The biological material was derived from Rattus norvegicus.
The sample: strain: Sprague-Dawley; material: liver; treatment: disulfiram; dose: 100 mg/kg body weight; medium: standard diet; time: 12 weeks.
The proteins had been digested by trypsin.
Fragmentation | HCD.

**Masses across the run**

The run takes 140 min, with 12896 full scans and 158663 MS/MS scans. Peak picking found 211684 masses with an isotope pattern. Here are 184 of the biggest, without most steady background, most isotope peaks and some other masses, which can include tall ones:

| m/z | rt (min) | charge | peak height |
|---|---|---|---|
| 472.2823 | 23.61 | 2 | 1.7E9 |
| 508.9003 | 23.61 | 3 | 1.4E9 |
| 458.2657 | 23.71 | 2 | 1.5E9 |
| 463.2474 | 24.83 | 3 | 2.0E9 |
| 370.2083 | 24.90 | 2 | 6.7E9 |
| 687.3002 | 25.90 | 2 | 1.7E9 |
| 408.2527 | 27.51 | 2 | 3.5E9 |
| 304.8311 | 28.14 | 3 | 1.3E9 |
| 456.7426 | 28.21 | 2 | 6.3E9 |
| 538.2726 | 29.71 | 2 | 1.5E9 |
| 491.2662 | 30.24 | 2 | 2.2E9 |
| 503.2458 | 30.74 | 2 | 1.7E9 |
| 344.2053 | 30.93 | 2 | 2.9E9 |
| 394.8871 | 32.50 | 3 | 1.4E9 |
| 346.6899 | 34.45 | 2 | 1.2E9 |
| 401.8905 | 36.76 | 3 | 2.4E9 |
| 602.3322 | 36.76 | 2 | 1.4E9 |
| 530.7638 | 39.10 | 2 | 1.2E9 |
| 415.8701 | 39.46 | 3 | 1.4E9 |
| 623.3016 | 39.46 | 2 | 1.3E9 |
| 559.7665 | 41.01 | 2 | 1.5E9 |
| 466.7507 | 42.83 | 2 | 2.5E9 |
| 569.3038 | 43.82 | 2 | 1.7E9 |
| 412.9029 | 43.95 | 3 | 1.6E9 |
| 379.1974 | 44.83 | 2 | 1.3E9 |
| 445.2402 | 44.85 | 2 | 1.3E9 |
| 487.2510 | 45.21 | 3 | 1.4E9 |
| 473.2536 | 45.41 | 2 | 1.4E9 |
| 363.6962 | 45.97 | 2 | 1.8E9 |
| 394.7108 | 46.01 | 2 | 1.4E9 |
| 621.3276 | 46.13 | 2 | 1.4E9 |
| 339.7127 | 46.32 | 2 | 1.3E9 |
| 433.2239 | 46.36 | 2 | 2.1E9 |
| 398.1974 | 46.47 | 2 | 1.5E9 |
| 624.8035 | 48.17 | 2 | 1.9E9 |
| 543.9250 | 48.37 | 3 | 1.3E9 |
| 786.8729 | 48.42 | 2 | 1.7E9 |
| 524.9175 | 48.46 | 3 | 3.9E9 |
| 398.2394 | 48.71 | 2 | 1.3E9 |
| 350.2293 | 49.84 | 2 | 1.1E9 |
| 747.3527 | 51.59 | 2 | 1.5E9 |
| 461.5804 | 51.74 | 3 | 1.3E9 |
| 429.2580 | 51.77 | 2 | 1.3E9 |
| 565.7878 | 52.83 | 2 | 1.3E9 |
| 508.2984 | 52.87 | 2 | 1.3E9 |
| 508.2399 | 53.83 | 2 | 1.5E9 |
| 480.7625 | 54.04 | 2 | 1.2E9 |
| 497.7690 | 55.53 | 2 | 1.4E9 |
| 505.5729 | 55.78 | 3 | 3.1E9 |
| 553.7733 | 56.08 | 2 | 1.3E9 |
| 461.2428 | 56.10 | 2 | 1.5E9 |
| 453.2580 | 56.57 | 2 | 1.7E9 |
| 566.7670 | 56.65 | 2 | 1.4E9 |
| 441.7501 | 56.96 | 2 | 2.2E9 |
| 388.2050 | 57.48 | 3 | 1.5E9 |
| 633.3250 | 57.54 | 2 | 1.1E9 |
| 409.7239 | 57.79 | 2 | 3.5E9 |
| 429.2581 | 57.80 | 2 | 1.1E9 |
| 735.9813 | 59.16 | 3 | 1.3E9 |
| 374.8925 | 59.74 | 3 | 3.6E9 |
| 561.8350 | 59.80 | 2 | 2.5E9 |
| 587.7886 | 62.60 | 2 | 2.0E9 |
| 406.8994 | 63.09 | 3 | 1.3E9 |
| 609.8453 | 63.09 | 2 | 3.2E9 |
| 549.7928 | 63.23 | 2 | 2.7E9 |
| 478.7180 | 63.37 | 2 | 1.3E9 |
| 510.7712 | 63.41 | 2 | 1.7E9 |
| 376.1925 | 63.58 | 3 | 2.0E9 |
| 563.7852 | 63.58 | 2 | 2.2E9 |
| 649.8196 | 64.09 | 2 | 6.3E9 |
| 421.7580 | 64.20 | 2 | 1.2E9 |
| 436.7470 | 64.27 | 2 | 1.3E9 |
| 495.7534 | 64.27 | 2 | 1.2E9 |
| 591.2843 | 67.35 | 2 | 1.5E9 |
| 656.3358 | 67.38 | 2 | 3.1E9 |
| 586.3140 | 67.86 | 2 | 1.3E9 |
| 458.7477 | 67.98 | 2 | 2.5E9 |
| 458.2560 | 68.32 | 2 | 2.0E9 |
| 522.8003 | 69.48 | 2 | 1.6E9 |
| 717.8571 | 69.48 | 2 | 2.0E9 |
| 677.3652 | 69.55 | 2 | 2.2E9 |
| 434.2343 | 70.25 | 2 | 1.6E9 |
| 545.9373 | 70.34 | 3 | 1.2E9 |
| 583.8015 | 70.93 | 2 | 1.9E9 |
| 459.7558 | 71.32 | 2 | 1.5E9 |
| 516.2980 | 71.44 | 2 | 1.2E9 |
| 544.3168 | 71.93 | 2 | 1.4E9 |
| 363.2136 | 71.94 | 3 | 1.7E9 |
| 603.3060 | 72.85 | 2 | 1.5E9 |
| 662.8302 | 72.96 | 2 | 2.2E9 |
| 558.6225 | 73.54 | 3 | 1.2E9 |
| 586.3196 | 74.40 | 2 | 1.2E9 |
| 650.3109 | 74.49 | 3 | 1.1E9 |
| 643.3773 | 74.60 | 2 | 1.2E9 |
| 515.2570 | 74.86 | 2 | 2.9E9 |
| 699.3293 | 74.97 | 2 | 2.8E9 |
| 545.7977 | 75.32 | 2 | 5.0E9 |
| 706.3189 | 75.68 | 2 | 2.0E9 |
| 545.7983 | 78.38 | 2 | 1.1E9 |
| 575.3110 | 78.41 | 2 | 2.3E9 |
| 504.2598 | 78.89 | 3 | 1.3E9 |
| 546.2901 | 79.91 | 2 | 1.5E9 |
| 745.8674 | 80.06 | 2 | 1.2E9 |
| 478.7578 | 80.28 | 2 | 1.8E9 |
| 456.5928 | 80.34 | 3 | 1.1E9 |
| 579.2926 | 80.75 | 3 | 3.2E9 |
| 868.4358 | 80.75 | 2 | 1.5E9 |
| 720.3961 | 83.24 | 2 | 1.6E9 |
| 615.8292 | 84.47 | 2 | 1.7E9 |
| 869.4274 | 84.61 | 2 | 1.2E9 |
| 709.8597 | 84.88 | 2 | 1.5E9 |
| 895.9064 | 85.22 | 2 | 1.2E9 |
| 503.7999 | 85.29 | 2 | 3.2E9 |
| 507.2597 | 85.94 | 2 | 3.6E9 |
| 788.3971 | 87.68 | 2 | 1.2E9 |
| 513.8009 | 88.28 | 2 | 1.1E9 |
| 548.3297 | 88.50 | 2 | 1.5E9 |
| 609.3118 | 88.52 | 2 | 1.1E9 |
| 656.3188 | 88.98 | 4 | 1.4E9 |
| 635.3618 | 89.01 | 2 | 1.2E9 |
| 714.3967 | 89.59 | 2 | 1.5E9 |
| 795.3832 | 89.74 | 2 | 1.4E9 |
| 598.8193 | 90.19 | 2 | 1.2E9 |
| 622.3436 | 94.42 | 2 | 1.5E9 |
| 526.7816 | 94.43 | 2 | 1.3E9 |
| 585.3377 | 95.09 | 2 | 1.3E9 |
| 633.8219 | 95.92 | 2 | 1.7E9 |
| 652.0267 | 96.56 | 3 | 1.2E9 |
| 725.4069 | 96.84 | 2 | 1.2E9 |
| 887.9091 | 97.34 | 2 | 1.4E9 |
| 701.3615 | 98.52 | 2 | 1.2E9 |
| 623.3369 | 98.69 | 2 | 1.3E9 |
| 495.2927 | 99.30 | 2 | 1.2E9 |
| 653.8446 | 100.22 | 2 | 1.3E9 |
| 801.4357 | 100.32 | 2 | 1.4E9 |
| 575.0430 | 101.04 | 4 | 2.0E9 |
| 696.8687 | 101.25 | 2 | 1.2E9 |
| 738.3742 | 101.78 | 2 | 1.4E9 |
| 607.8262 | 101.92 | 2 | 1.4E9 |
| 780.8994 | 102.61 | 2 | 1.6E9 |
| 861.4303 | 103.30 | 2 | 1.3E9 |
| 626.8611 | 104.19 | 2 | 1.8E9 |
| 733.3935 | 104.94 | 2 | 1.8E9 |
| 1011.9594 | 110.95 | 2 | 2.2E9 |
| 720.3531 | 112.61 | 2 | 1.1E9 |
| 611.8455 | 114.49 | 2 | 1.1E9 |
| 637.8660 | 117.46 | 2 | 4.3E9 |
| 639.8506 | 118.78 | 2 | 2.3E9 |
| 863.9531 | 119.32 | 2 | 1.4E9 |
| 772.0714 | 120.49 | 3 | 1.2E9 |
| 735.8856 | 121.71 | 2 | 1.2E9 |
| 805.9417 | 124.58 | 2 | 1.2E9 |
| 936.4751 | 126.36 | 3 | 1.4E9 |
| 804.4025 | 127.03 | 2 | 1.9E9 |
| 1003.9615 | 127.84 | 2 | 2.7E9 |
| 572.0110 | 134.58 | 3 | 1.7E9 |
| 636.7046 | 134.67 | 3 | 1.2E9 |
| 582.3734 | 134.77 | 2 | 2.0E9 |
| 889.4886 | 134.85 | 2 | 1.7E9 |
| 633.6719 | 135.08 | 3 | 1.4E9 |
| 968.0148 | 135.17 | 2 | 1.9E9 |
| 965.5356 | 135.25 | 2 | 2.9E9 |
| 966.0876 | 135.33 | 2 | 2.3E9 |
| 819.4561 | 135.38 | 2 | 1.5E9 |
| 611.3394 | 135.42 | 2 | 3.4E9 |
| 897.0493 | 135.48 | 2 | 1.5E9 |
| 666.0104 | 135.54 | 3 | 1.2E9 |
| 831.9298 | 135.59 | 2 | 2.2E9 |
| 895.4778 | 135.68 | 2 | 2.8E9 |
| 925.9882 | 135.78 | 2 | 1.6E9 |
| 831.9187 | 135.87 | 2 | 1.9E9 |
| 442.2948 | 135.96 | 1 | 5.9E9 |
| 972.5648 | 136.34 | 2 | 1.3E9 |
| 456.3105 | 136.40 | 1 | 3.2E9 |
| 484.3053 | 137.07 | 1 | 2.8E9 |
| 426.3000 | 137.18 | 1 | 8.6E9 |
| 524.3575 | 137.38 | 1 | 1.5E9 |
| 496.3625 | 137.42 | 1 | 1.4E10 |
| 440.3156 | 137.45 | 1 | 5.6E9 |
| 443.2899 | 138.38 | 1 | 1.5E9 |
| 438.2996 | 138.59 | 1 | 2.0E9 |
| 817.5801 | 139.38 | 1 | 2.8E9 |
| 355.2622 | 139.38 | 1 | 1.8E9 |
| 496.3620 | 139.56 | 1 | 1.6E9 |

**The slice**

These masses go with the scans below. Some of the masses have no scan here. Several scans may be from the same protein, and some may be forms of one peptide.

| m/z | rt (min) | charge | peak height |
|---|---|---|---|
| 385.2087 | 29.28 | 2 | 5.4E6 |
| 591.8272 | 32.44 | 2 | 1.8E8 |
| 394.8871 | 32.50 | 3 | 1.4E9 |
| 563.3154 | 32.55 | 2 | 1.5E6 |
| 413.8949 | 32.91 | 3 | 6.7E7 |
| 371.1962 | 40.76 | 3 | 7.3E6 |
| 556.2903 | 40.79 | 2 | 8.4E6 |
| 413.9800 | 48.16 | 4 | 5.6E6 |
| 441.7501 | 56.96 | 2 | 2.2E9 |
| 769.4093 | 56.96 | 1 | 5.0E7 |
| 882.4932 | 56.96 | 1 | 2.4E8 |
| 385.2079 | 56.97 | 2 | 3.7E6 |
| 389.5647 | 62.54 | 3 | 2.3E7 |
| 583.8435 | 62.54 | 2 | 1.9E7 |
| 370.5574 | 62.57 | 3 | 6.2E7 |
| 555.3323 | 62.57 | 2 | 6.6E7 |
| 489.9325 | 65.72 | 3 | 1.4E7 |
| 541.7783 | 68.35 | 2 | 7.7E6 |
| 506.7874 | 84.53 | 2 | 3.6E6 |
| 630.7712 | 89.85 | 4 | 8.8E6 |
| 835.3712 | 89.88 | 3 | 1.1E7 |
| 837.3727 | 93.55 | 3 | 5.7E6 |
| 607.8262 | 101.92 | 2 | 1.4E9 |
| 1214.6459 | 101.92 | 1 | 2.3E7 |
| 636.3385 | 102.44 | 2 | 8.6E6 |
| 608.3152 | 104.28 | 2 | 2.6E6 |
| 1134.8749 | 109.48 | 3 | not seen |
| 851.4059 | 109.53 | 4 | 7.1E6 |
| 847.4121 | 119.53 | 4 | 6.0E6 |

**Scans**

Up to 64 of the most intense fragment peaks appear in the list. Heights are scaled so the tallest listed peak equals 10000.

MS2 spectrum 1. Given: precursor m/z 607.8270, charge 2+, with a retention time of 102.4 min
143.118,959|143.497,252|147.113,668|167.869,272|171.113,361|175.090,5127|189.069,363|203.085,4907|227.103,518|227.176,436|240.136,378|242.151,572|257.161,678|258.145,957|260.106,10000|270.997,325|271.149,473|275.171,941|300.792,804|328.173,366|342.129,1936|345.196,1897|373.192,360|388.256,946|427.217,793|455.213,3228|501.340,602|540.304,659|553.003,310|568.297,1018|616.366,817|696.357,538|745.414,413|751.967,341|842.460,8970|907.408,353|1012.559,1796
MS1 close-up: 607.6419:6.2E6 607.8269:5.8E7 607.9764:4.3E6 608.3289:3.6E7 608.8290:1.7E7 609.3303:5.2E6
Assignment: AMGLPEDLIQK [0.99]
Peak identities: {"int(GL-28)": 143.118, "y1": 147.113, "int(GL)": 171.113, "a2": 175.090, "int(MG)": 189.069, "b2": 203.085, "int(PE)": 227.103, "int(LI)": 227.176, "int(IQ)": 242.151, "y2-18": 257.161, "y2-17": 258.145, "b3": 260.106, "y2": 275.171, "int(PED)": 342.129, "a4": 345.196, "b4": 373.192, "y3": 388.256, "int(LPED)": 455.213, "y4": 501.340, "int(PEDLI)": 568.297, "y5": 616.366, "int(PEDLIQ)": 696.357, "y6": 745.414, "y7": 842.460, "y9": 1012.559}

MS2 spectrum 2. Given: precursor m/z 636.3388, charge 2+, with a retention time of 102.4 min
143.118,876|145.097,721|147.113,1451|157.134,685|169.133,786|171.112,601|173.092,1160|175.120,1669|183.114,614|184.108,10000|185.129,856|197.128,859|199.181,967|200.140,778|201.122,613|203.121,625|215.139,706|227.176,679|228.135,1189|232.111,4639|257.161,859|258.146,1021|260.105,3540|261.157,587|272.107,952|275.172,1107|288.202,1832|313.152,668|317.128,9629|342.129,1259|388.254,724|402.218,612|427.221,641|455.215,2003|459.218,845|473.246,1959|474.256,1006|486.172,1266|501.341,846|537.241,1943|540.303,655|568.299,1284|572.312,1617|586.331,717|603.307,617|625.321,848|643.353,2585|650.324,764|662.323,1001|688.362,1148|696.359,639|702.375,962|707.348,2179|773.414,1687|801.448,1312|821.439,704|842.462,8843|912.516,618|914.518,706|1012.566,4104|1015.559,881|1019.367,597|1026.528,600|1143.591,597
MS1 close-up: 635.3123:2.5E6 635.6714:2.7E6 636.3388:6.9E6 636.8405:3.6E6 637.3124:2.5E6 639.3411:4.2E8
Compared with scan 1, the neutral mass is about 57.02 Da heavier. Recurring here: that scan's y1, y2, y3, y4, y7 and y9. Shifted by that mass: that scan's b2 to 260.105, b3 to 317.128.
Assignment: [Carbamidomethyl]-AMGLPEDLIQK [0.75]
Peak identities: {"y1": 147.113, "a2": 232.111, "y2-18": 257.161, "y2-17": 258.146, "b2": 260.105, "y2": 275.172, "b3": 317.128, "int(PED)": 342.129, "y3": 388.254, "int(LPED)": 455.215, "y4": 501.341, "int(PEDLI)": 568.299, "y10^2": 572.312, "int(PEDLIQ)": 696.359, "y7": 842.462, "y9": 1012.566}

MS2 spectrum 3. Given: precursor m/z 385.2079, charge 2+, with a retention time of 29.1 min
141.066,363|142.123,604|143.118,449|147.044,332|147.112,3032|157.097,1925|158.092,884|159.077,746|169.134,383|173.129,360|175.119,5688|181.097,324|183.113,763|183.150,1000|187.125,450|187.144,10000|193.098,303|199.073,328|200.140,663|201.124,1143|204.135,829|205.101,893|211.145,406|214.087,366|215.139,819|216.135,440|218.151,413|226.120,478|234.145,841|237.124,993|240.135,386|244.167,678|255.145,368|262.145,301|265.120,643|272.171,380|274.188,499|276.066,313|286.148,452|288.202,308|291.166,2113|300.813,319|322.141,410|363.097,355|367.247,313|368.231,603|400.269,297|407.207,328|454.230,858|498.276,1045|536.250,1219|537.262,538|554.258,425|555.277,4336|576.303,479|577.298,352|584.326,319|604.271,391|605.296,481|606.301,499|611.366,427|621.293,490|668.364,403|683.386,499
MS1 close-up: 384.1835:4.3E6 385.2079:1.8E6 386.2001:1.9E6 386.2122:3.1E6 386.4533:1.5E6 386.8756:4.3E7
Assignment: TITYGSK [0.99]
Peak identities: {"y1": 147.112, "a2": 187.144, "b2": 215.139, "y2-18": 216.135, "y2": 234.145, "int(TY-28)": 237.124, "int(TY)": 265.120, "y3": 291.166, "int(TYG)": 322.141, "y4": 454.230, "y5-18": 537.262, "y5": 555.277, "b6-18": 605.296, "y6": 668.364}

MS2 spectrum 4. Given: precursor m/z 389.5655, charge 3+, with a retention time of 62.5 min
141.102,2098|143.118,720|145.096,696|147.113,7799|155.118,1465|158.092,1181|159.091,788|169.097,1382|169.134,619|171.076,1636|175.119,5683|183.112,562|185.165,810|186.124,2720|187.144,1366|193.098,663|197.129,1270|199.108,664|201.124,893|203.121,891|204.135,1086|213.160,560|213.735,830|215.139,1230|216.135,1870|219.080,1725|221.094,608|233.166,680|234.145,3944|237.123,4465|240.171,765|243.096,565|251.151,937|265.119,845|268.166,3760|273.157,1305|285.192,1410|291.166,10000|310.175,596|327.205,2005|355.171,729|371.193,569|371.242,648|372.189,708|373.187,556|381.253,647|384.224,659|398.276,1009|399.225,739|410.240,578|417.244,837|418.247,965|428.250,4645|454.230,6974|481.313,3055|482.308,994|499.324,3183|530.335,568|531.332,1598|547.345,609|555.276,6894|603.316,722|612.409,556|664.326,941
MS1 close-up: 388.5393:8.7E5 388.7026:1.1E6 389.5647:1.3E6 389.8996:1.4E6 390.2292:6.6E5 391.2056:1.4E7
Assignment: VK[Carbamidomethyl]LTITYGSK [0.50]; alternatively [Carbamidomethyl]-VKLTITYGSK [0.25]
Peak identities, assuming the first: {"y1": 147.113, "int(LT-28)": 187.144, "int(YG-28)": 193.098, "int(LT-18)": 197.129, "int(LT)": 215.139, "y2-18": 216.135, "int(YG)": 221.094, "y2": 234.145, "int(TY-28)": 237.123, "int(TY)": 265.119, "b2-17": 268.166, "y3-18": 273.157, "b2": 285.192, "y3": 291.166, "b3-17": 381.253, "b3": 398.276, "y4": 454.230, "b4-18": 481.313, "b4": 499.324, "y5": 555.276, "b5": 612.409}

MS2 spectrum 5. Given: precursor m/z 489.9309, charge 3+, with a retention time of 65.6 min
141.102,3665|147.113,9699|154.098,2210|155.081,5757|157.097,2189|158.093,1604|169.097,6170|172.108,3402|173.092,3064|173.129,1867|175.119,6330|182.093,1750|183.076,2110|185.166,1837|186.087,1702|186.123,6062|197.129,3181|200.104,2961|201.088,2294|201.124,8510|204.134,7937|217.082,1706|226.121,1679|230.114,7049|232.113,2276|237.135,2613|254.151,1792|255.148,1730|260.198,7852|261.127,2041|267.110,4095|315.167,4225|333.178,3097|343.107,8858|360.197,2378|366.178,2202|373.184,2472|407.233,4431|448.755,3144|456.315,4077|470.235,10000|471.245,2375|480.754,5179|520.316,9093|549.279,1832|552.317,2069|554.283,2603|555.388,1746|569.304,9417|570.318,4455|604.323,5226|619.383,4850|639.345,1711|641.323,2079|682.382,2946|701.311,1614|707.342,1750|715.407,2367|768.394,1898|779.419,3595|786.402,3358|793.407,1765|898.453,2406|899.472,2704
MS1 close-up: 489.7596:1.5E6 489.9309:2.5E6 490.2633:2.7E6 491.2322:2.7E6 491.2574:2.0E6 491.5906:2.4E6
Assignment: DIK[Carbamidomethyl]GVSEIVHEGK [0.55]; alternatively [Carbamidomethyl]-DIKGVSEIVHEGK [0.15]
Peak identities, assuming the first: {"y1": 147.113, "y2-18": 186.123, "a2": 201.124, "y2": 204.134, "y3-18": 315.167, "y3": 333.178, "int(VHE)": 366.178, "y4": 470.235, "b5-18": 552.317, "y5": 569.304, "b5": 570.318, "b6-18": 639.345, "y6": 682.382, "b7-18": 768.394, "b7": 786.402, "y7-18": 793.407, "y8": 898.453, "b8": 899.472}

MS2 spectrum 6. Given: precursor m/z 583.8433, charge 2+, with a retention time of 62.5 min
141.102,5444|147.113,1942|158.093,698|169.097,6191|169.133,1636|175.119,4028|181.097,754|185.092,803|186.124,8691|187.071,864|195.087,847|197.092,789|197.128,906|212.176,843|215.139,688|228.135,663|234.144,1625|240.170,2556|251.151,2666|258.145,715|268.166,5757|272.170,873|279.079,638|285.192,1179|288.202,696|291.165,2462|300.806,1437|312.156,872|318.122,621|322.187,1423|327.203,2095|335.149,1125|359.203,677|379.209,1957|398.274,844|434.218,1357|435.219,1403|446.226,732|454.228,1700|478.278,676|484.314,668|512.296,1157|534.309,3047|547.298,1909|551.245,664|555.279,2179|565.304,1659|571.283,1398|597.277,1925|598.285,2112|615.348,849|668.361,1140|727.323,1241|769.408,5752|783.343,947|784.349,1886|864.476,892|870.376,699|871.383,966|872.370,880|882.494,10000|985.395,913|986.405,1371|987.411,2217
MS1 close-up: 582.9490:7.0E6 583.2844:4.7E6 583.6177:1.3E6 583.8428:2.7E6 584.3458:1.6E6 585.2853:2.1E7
Against scan 3, this peptide measures about 397.27 Da heavier. Recurring here: scan 3's y1, y2, y3, y4, y5 and y6.
Assignment: VK[Carbamidomethyl]LTITYGSK [0.85]
Peak identities: {"y1": 147.113, "y2": 234.144, "b2-17": 268.166, "b2": 285.192, "y3": 291.165, "b3": 398.274, "y4": 454.228, "y9^2": 534.309, "y5": 555.279, "y6": 668.361, "y7": 769.408, "y8-18": 864.476, "y8": 882.494}

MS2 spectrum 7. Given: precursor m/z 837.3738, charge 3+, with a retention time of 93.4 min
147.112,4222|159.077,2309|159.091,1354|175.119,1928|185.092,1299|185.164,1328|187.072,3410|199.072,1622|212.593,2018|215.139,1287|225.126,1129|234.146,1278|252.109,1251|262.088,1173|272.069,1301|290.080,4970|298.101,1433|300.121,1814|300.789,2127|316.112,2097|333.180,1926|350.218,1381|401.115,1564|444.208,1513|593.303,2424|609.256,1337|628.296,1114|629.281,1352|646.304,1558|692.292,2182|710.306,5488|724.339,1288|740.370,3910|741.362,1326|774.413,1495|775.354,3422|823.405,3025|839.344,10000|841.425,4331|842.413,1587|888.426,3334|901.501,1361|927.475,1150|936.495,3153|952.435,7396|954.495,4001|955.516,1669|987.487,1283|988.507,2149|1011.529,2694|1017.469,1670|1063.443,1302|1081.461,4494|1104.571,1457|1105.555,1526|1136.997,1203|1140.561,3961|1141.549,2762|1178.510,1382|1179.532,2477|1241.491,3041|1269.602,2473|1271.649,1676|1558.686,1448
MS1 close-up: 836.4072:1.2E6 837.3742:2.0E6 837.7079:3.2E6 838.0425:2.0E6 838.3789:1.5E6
Assignment: VIHNEFTLGEEC[Carbamidomethyl]ELETM[Oxidation]T[Formyl]GEK [0.85]
Peak identities: {"y1": 147.112, "int(GE-28)": 159.077, "a2": 185.164, "int(GE)": 187.072, "int(TL)": 215.139, "int(HN)": 252.109, "int(EC[Carbamidomethyl]-28)": 262.088, "int(EC[Carbamidomethyl]-18)": 272.069, "int(EC[Carbamidomethyl])": 290.080, "int(GEE-18)": 298.101, "int(GEE)": 316.112, "y3": 333.180, "b3": 350.218, "y4-18": 444.208, "b5": 593.303, "y5": 609.256, "y6-64": 646.304, "y6-18": 692.292, "y6": 710.306, "b6": 740.370, "b7-18": 823.405, "y7": 839.344, "b7": 841.425, "y8-64": 888.426, "b8-18": 936.495, "y8": 952.435, "b8": 954.495, "b9": 1011.529, "y9-64": 1017.469, "y9-18": 1063.443, "y9": 1081.461, "b10": 1140.561, "y10": 1241.491, "b11": 1269.602, "b13": 1558.686}

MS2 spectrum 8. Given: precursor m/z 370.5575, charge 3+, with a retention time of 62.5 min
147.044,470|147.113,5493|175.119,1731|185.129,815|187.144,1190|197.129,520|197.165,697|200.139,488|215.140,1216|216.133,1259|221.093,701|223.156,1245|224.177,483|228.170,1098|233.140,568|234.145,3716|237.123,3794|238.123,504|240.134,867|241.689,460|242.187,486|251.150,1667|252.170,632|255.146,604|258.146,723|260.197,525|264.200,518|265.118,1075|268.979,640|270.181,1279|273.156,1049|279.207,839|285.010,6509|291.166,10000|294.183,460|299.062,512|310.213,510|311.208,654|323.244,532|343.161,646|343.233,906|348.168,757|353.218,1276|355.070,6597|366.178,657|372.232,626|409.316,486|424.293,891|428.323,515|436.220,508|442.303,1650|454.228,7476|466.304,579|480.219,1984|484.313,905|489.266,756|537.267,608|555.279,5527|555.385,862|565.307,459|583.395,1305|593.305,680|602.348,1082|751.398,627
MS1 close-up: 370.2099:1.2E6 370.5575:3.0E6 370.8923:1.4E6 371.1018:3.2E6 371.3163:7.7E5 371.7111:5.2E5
Against scan 6, this peptide measures about 57.02 Da lighter. Recurring here: that scan's y1, y2, y3, y4 and y5. Moved by the same mass: scan 6's b2 to 228.170.
Assignment: VKLTITYGSK [0.99]
Peak identities: {"y1": 147.113, "int(LT-28)": 187.144, "int(LT-18)": 197.129, "int(LT)": 215.140, "y2-18": 216.133, "int(YG)": 221.093, "b2": 228.170, "y2": 234.145, "int(TY-28)": 237.123, "int(KL)": 242.187, "int(TY)": 265.118, "y3-18": 273.156, "y3": 291.166, "b3-18": 323.244, "int(KLT)": 343.233, "b4-18": 424.293, "y4-18": 436.220, "b4": 442.303, "y4": 454.228, "y5-18": 537.267, "y5": 555.279, "b5": 555.385, "y7-18": 751.398}

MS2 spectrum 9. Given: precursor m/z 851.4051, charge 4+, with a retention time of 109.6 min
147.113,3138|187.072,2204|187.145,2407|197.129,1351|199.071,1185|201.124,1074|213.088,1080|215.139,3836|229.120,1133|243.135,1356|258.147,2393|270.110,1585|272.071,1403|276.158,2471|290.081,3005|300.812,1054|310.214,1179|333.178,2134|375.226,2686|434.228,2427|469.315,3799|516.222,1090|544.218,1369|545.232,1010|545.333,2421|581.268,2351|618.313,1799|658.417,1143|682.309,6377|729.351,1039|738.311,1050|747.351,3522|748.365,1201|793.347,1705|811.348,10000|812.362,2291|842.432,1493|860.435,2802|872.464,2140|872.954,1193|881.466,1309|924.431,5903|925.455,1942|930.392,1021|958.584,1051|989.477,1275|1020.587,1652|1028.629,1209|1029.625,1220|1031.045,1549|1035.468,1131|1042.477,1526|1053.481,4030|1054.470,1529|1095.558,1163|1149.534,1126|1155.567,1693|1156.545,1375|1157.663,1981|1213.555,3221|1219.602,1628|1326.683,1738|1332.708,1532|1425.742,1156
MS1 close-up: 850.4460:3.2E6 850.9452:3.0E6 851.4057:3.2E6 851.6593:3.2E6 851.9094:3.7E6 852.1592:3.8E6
Assignment: LTITYGSK[Carbamidomethyl]VIHNEFTLGEEC[Carbamidomethyl]ELETM[Oxidation]TGEK [0.40]; alternatively LTITYGSKVIH[Carbamidomethyl]NEFTLGEEC[Carbamidomethyl]ELETM[Oxidation]TGEK [0.25]
Peak identities, assuming the first: {"y1": 147.113, "int(GE)": 187.072, "a2": 187.145, "b2-18": 197.129, "b2": 215.139, "int(EL)": 243.135, "y2-18": 258.147, "int(EC[Carbamidomethyl]-18)": 272.071, "y2": 276.158, "int(EC[Carbamidomethyl])": 290.081, "b3-18": 310.214, "y3": 333.178, "y4": 434.228, "y5": 581.268, "y6-64": 618.313, "y6": 682.309, "y7-64": 747.351, "y7-18": 793.347, "y7": 811.348, "y14-18^2": 812.362, "y8-64": 860.435, "b15-18^2": 872.464, "b15-17^2": 872.954, "b15^2": 881.466, "y8": 924.431, "y9-64": 989.477, "b9": 1020.587, "b18^2": 1031.045, "y9-18": 1035.468, "y9": 1053.481, "b19^2": 1095.558}

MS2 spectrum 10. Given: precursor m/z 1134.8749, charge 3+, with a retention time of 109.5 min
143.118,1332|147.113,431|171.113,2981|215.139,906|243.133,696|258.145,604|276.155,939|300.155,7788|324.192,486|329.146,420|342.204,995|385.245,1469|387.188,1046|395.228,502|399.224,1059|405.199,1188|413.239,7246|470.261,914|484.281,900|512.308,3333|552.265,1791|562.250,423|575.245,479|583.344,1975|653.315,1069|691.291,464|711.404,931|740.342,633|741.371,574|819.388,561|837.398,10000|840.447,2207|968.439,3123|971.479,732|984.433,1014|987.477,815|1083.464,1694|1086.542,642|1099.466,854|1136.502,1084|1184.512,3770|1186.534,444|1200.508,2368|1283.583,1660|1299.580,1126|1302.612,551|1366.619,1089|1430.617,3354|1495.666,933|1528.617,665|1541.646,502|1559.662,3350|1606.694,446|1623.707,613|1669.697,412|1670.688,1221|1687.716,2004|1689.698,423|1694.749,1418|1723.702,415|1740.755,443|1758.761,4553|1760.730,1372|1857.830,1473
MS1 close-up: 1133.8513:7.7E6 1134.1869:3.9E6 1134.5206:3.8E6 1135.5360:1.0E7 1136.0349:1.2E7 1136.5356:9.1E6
Assignment: unidentified

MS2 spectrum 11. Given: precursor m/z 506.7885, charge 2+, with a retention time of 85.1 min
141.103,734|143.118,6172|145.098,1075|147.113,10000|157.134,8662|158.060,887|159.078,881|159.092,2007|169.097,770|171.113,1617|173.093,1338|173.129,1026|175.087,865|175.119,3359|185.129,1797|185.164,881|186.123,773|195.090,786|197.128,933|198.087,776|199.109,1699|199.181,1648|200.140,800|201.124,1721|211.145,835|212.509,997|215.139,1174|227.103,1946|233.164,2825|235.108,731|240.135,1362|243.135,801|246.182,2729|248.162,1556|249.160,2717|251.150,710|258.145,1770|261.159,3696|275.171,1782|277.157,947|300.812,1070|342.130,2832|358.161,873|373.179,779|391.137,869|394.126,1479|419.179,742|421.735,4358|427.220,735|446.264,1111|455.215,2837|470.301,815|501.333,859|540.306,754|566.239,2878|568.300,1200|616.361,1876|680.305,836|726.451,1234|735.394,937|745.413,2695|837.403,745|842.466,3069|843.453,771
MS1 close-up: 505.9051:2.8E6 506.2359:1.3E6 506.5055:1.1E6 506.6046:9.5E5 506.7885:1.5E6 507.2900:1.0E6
Relative to scan 1, the neutral mass is about 202.08 Da lighter. The peaks in common include scan 1's y1, y2, y4, y5, y6 and y7. Moved by the same mass: that scan's b4 to 171.113 (b2 here).
Assignment: GLPEDLIQK [0.99]
Peak identities: {"a2": 143.118, "y1": 147.113, "b2": 171.113, "y2-17": 258.145, "y2": 275.171, "int(PED)": 342.130, "int(EDL)": 358.161, "y7^2": 421.735, "int(LPED)": 455.215, "y4": 501.333, "int(PEDLI)": 568.300, "y5": 616.361, "y6": 745.413, "y7": 842.466}

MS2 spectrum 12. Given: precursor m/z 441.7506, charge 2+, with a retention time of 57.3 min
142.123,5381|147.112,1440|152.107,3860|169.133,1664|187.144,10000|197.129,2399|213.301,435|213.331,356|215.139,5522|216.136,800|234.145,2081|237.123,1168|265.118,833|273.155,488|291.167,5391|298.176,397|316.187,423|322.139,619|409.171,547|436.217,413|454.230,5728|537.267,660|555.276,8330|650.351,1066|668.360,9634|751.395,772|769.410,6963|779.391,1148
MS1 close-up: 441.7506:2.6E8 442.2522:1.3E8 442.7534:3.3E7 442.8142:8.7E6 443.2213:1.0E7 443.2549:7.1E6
Compared with scan 3, this peptide measures about 113.09 Da heavier. Shared peaks include that scan's y1, y2, y3, y4, y5 and y6.
Assignment: LTITYGSK [0.99]
Peak identities: {"y1": 147.112, "a2": 187.144, "b2-18": 197.129, "b2": 215.139, "y2-18": 216.136, "y2": 234.145, "int(TY-28)": 237.123, "int(TY)": 265.118, "y3-18": 273.155, "y3": 291.167, "int(TIT-18)": 298.176, "int(TIT)": 316.187, "int(TYG)": 322.139, "int(TYGS)": 409.171, "y4-18": 436.217, "y4": 454.230, "y5-18": 537.267, "y5": 555.276, "y6-18": 650.351, "y6": 668.360, "y7-18": 751.395, "y7": 769.410}

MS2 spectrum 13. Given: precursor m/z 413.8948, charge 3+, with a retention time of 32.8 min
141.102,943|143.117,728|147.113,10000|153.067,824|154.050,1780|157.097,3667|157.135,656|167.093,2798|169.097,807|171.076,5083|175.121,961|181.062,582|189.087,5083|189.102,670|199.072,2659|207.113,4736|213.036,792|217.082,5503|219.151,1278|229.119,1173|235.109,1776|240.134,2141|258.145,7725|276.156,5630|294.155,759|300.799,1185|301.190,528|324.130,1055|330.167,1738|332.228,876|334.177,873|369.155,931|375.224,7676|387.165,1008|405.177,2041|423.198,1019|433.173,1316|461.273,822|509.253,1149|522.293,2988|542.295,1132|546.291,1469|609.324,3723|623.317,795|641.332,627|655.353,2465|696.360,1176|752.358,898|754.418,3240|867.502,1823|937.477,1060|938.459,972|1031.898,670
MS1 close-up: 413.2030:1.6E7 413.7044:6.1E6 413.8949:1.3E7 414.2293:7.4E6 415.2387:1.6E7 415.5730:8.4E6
Assignment: GVSEIVH[Carbamidomethyl]EGKK [0.70]
Peak identities: {"y1": 147.113, "b2": 157.097, "int(SEI)": 330.167, "y3": 332.228, "int(VH[Carbamidomethyl]E)": 423.198, "y4": 461.273, "y9^2": 542.295, "y5": 655.353, "y6": 754.418, "y7": 867.502}

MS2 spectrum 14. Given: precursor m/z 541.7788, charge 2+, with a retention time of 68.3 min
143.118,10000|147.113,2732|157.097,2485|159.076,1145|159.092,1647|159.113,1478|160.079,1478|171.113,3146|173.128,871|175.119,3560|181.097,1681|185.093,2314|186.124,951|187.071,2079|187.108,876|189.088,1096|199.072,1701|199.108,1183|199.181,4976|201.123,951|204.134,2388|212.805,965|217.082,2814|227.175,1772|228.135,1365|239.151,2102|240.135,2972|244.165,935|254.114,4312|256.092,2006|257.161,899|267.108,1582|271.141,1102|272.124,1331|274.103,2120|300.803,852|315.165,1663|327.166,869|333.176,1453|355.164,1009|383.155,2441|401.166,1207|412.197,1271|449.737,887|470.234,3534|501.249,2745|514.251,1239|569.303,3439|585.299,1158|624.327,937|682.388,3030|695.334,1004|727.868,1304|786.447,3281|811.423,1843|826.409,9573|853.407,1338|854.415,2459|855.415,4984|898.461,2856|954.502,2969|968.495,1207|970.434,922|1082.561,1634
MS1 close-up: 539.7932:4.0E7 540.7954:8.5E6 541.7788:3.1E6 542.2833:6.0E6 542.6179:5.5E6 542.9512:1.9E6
Assignment: [Formyl]-GVSEIVHEGK [0.90]
Peak identities: {"y1": 147.113, "a2": 157.097, "b2": 185.093, "y2-18": 186.124, "y2-17": 187.108, "y2": 204.134, "b3-18": 254.114, "b3": 272.124, "y3-18": 315.165, "y3": 333.176, "b4-18": 383.155, "b4": 401.166, "y8^2": 449.737, "y4": 470.234, "b5": 514.251, "y5": 569.303, "y6": 682.388, "y7": 811.423, "y8": 898.461}

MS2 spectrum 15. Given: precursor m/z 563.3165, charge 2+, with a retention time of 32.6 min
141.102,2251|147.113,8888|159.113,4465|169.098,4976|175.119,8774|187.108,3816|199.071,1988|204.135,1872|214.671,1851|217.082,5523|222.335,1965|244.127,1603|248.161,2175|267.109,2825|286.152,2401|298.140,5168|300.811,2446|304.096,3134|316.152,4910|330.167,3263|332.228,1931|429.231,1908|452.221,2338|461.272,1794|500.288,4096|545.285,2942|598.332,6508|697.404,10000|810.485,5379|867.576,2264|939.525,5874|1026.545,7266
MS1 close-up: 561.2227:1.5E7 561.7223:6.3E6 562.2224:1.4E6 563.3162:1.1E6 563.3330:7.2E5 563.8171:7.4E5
Assignment: VSEIVHEGKK [0.99]
Peak identities: {"y1": 147.113, "a2": 159.113, "b2-18": 169.098, "b2": 187.108, "int(SE-18)": 199.071, "int(SE)": 217.082, "int(HE)": 267.109, "b3-18": 298.140, "b3": 316.152, "int(SEI)": 330.167, "y3": 332.228, "b4": 429.231, "y4": 461.272, "y5": 598.332, "y6": 697.404, "y7": 810.485, "y8": 939.525, "y9": 1026.545}

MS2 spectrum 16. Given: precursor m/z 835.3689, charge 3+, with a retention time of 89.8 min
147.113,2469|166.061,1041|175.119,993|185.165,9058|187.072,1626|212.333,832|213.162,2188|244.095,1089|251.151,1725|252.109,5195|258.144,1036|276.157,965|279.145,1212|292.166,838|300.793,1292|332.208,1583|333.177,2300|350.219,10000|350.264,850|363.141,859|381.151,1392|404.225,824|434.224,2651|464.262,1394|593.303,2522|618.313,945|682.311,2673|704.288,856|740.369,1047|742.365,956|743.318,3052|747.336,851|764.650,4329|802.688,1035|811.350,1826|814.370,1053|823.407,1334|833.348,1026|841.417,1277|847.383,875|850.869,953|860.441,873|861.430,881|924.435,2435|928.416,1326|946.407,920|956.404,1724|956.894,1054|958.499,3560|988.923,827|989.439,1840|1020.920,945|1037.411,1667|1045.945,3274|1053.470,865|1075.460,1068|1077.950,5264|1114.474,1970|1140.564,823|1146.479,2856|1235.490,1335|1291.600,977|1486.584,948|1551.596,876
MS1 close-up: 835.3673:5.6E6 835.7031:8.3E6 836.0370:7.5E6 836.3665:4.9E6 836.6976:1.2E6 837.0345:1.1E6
Relative to scan 7, this peptide measures about 6.01 Da lighter. The peaks in common include scan 7's b3, b5, b6, b7, b10, y1 and y3. Moved by the same mass: scan 7's y9 to 1075.460, y10 to 1235.490.
Assignment: VIHNEFTLGEEC[Carbamidomethyl]ELETM[Oxidation]TGEK with a sodium ion in place of a proton (+21.982 Da) (unlocalised) [0.90]
Peak identities: {"y1": 147.113, "a2": 185.165, "int(GE)": 187.072, "b2": 213.162, "int(NE)": 244.095, "int(IH)": 251.151, "int(HN)": 252.109, "y2-18": 258.144, "y2": 276.157, "b3-18": 332.208, "y3": 333.177, "b3": 350.219, "int(HNE-18)": 363.141, "int(HNE)": 381.151, "y4": 434.224, "b4": 464.262, "b5": 593.303, "y6-64": 618.313, "y6": 682.311, "b6": 740.369, "y19^3": 764.650, "y7": 811.350, "b7-18": 823.407, "b7": 841.417, "b14^2": 847.383, "y8-64": 860.441, "y8": 924.435, "y16^2": 956.404, "y17-64^2": 988.923, "y17^2": 1020.920, "y18-64^2": 1045.945, "y9": 1075.460, "y18^2": 1077.950, "y19-64^2": 1114.474, "b10": 1140.564, "y19^2": 1146.479, "y10": 1235.490}

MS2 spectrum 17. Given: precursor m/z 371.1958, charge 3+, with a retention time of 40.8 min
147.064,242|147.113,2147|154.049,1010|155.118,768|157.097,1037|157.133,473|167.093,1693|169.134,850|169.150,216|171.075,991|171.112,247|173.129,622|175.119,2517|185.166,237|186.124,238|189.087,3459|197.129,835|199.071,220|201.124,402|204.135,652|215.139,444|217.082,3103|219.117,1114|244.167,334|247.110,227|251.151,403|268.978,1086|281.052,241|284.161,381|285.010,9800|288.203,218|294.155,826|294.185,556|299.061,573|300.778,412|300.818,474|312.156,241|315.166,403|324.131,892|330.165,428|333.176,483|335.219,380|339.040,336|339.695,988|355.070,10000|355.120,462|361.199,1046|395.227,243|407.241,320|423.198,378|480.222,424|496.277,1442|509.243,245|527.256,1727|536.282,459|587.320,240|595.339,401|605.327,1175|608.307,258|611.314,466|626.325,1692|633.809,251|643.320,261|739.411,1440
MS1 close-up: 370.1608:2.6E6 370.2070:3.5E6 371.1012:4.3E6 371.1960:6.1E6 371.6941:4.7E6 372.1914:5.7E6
Against scan 14, the neutral mass is about 29.02 Da heavier. Recurring here: that scan's y1, y2 and y3.
Assignment: GVSEIVH[Carbamidomethyl]EGK [0.90]
Peak identities: {"y1": 147.113, "b2": 157.097, "y3^2": 167.093, "y2-18": 186.124, "y2": 204.135, "y3-18": 315.166, "y3": 333.176, "y6-18^2": 361.199, "y4-18": 509.243, "y4": 527.256, "y5-18": 608.307, "y5": 626.325, "y6": 739.411}

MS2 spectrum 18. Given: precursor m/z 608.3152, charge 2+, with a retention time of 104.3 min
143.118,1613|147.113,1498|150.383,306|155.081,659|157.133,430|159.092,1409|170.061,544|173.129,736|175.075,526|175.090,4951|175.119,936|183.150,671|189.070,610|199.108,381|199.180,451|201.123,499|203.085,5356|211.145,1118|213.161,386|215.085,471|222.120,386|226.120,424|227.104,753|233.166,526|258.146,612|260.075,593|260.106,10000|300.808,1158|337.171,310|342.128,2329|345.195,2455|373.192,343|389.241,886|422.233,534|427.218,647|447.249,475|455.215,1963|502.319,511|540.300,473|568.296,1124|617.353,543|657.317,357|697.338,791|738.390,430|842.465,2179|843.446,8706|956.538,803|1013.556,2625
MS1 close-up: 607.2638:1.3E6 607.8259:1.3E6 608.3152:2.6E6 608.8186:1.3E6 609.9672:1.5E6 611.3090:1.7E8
Relative to scan 1, the neutral mass is about 0.98 Da heavier. The peaks in common include scan 1's b2, b3, b4 and y1. Moved by the same mass: that scan's y3 to 389.241, y4 to 502.319, y5 to 617.353, y7 to 843.446, y9 to 1013.556.
Assignment: AMGLPEDLIQ[Deamidated]K [0.98]
Peak identities: {"y1": 147.113, "a2": 175.090, "int(LP-28)": 183.150, "int(MG)": 189.070, "int(PE-28)": 199.108, "b2": 203.085, "int(LP)": 211.145, "int(PE)": 227.104, "y2-18": 258.146, "b3": 260.106, "int(PED)": 342.128, "a4": 345.195, "b4": 373.192, "y3": 389.241, "y7^2": 422.233, "int(LPED)": 455.215, "y4": 502.319, "int(PEDLI)": 568.296, "y5": 617.353, "int(PEDLIQ[Deamidated])": 697.338, "y7": 843.446, "y8": 956.538, "y9": 1013.556}

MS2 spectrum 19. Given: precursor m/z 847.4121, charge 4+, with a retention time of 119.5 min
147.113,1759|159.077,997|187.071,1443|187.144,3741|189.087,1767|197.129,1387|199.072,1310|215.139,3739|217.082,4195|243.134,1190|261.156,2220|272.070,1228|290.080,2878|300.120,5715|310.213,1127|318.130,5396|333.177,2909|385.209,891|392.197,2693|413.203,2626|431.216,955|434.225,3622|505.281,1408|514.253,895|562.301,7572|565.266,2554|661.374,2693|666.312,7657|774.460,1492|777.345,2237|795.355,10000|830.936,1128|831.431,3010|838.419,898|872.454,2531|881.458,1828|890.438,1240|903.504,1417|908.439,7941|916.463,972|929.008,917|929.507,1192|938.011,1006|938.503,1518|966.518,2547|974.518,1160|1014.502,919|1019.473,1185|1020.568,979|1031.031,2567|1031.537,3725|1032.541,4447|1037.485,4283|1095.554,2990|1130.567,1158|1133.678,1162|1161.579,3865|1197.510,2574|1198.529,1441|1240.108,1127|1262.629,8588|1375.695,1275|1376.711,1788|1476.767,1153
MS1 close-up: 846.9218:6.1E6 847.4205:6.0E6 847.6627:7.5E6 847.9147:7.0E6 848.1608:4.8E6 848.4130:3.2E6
Assignment: LTITYGSK[Carbamidomethyl]VIHNEFTLGEEC[Carbamidomethyl]ELETMTGEK [0.45]; alternatively LTITYGSKVIH[Carbamidomethyl]NEFTLGEEC[Carbamidomethyl]ELETMTGEK [0.20]
Peak identities, assuming the first: {"y1": 147.113, "int(TG)": 159.077, "int(GE)": 187.071, "a2": 187.144, "b2-18": 197.129, "b2": 215.139, "int(EL)": 243.134, "int(EC[Carbamidomethyl]-18)": 272.070, "int(EC[Carbamidomethyl])": 290.080, "b3-18": 310.213, "y3": 333.177, "y4": 434.225, "b13^3": 505.281, "y5": 565.266, "y6": 666.312, "y7-18": 777.345, "y7": 795.355, "b14^2": 830.936, "b15-18^2": 872.454, "b15^2": 881.458, "y8-18": 890.438, "b8-18": 903.504, "y8": 908.439, "b16-18^2": 929.008, "b16-17^2": 929.507, "b16^2": 938.011, "b17^2": 966.518, "y9-18": 1019.473, "b9": 1020.568, "b18^2": 1031.031, "b18^2+i": 1031.537, "y9": 1037.485, "b19^2": 1095.554, "b10": 1133.678, "y10": 1197.510, "b21^2": 1240.108}

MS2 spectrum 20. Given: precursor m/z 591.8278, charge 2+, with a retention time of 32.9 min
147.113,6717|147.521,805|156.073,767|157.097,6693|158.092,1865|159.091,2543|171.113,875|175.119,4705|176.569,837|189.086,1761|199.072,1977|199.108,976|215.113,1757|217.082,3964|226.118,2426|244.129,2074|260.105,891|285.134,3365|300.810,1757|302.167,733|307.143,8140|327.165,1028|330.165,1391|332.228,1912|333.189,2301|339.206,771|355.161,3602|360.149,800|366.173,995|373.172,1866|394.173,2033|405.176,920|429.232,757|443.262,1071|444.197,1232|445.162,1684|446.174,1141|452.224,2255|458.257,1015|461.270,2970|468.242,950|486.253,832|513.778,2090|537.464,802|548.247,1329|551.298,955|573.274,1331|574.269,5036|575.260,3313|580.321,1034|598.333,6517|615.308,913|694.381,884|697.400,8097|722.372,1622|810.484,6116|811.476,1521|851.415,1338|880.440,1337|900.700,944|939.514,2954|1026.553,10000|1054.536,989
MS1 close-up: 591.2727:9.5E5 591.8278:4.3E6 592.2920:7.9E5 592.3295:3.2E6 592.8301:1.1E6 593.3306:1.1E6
Against scan 15, this peptide measures about 57.02 Da heavier. Shared peaks include scan 15's y1, y3, y4, y5, y6, y7, y8 and y9. Moved by the same mass: scan 15's b2 to 244.129 (b3 here), b3 to 373.172 (b4 here), b4 to 486.253 (b5 here).
Assignment: GVSEIVHEGKK [0.99]
Peak identities: {"y1": 147.113, "b2": 157.097, "int(SE-28)": 189.086, "int(SE-18)": 199.072, "int(SE)": 217.082, "b3-18": 226.118, "b3": 244.129, "int(SEI)": 330.165, "y3": 332.228, "b4-18": 355.161, "int(VHE)": 366.173, "b4": 373.172, "int(VSEI)": 429.232, "y4-18": 443.262, "int(HEGK)": 452.224, "a5": 458.257, "y4": 461.270, "b5-18": 468.242, "b5": 486.253, "y9^2": 513.778, "y5-18": 580.321, "y5": 598.333, "y6": 697.400, "b7": 722.372, "y7": 810.484, "b8": 851.415, "y8": 939.514, "y9": 1026.553}

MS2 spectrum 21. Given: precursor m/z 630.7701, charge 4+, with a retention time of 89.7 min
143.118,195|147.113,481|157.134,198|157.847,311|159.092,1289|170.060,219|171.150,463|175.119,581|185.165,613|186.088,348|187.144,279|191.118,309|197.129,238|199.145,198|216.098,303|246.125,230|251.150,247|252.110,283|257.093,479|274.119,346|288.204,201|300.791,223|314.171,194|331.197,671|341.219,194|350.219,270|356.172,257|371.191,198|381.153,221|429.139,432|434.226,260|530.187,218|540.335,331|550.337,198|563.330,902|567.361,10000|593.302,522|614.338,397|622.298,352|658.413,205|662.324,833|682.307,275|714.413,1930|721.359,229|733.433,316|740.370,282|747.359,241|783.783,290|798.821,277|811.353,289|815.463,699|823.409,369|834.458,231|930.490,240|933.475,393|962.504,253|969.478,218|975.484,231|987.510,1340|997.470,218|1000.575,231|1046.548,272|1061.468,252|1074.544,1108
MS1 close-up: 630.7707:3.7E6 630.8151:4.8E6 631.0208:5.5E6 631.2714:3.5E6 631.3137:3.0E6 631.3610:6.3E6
Assignment: VIHNEFTLGEEC[Carbamidomethyl]ELETM[Oxidation]TGEK and a calcium ion in place of two protons (+37.947 Da), position not fixed by the fragments [0.40]
Peak identities: {"y1": 147.113, "a2": 185.165, "b3": 350.219, "y4": 434.226, "b5": 593.302, "y6": 682.307, "b6": 740.370, "y13^2": 783.783, "b13^2": 798.821, "y7": 811.353, "b7-18": 823.409}

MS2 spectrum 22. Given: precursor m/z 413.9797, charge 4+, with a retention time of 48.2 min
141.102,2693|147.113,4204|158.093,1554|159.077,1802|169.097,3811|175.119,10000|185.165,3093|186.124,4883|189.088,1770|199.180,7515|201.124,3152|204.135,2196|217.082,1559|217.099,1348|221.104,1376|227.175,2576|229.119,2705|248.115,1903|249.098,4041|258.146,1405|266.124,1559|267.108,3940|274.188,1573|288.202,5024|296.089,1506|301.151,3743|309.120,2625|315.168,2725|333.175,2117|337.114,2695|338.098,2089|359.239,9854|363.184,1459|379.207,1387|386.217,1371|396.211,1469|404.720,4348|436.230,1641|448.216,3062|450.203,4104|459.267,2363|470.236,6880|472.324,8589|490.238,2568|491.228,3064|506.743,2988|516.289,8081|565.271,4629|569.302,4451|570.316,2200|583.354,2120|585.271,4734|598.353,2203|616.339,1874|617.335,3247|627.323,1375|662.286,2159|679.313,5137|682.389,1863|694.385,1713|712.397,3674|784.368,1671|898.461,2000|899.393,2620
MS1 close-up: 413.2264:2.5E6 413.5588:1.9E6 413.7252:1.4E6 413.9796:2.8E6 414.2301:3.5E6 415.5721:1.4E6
Compared with scan 17, the neutral mass is about 541.32 Da heavier. Shared peaks include scan 17's y1, y2 and y3.
Assignment: GKDIK[Carbamidomethyl]GVSEIVHEGK [0.65]
Peak identities: {"y1": 147.113, "b2-17": 169.097, "b2": 186.124, "y2": 204.135, "b3": 301.151, "y3-18": 315.168, "y3": 333.175, "y4": 470.236, "y5": 569.302, "y6": 682.389, "y8": 898.461}

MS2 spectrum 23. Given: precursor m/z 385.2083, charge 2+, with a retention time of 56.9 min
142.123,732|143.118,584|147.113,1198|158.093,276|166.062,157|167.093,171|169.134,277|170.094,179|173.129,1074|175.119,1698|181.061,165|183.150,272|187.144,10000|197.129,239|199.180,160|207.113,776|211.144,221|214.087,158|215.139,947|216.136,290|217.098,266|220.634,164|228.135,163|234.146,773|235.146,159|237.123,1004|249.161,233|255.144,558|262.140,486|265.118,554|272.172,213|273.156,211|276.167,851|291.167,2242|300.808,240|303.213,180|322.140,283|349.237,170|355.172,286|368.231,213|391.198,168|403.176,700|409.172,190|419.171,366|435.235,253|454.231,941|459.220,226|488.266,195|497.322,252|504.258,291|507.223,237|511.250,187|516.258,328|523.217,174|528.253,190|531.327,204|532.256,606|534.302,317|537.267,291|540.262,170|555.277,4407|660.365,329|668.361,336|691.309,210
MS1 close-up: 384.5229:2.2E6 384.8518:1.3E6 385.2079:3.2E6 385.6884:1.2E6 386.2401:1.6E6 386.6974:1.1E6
Same precursor as scan 3, but 28 min later. Shared peaks include scan 3's b2, y1, y2, y3, y4, y5 and y6.
Assignment: TITYGSK [0.99]
Peak identities: {"y1": 147.113, "a2": 187.144, "b2-18": 197.129, "b2": 215.139, "y2-18": 216.136, "y2": 234.146, "int(TY-28)": 237.123, "int(TY)": 265.118, "y3-18": 273.156, "y3": 291.167, "int(TYG)": 322.140, "int(TYGS)": 409.172, "y4": 454.231, "y5-18": 537.267, "y5": 555.277, "y6": 668.361}

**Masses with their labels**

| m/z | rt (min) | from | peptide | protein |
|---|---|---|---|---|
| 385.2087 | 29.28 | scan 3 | TITYGSK | Fabp1 |
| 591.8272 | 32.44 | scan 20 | GVSEIVHEGKK | Fabp1 |
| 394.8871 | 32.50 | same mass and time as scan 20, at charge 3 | GVSEIVHEGKK | Fabp1 |
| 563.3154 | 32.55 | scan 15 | VSEIVHEGKK | Fabp1 |
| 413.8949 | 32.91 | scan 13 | GVSEIVH[Carbamidomethyl]EGKK (uncertain) | Fabp1, if the peptide is right |
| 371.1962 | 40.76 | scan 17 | GVSEIVH[Carbamidomethyl]EGK | Fabp1 |
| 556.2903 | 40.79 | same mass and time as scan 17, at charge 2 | GVSEIVH[Carbamidomethyl]EGK | Fabp1 |
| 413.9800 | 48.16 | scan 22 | GKDIK[Carbamidomethyl]GVSEIVHEGK (uncertain) | Fabp1, if the peptide is right |
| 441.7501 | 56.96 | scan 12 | LTITYGSK | Fabp1 |
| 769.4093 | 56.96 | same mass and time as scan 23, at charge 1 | TITYGSK | Fabp1 |
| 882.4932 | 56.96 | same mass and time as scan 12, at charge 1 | LTITYGSK | Fabp1 |
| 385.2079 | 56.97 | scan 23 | TITYGSK | Fabp1 |
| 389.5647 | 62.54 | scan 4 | VK[Carbamidomethyl]LTITYGSK (only a guess) | Fabp1, if the peptide is right |
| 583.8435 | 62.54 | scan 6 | VK[Carbamidomethyl]LTITYGSK | Fabp1 |
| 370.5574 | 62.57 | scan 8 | VKLTITYGSK | Fabp1 |
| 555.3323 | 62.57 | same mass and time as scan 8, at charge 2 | VKLTITYGSK | Fabp1 |
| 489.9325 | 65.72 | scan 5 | DIK[Carbamidomethyl]GVSEIVHEGK (uncertain) | Fabp1, if the peptide is right |
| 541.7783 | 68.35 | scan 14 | [Formyl]-GVSEIVHEGK | Fabp1 |
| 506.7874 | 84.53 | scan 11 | GLPEDLIQK | Fabp1 |
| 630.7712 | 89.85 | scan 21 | VIHNEFTLGEEC[Carbamidomethyl]ELETM[Oxidation]TGEK, carrying a calcium ion in place of two protons (+37.947 Da) at an undetermined site (only a guess) | Fabp1, if the peptide is right |
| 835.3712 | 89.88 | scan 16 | VIHNEFTLGEEC[Carbamidomethyl]ELETM[Oxidation]TGEK + a sodium ion in place of a proton (+21.982 Da) (site open) | Fabp1 |
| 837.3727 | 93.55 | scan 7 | VIHNEFTLGEEC[Carbamidomethyl]ELETM[Oxidation]T[Formyl]GEK | Fabp1 |
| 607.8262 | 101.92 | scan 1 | AMGLPEDLIQK | Fabp1 |
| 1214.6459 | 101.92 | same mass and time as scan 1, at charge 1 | AMGLPEDLIQK | Fabp1 |
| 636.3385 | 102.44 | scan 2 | [Carbamidomethyl]-AMGLPEDLIQK (uncertain) | Fabp1, if the peptide is right |
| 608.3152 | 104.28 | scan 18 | AMGLPEDLIQ[Deamidated]K | Fabp1 |
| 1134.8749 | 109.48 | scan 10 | unlabelled | - |
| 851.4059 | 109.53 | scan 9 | LTITYGSK[Carbamidomethyl]VIHNEFTLGEEC[Carbamidomethyl]ELETM[Oxidation]TGEK (only a guess) | Fabp1, if the peptide is right |
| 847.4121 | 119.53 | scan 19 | LTITYGSK[Carbamidomethyl]VIHNEFTLGEEC[Carbamidomethyl]ELETMTGEK (only a guess) | Fabp1, if the peptide is right |

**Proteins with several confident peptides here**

- Scans 1, 3, 6, 7, 8, 11, 12, 14, 15, 16, 17, 18, 20 and 23: 9 peptides of Fatty acid-binding protein, liver (Fabp1, P02692). These scans cover residues 21-31 and 37-78 of its 127 residues. Scans 2, 4, 5, 9, 13, 19, 21 and 22 may belong here too.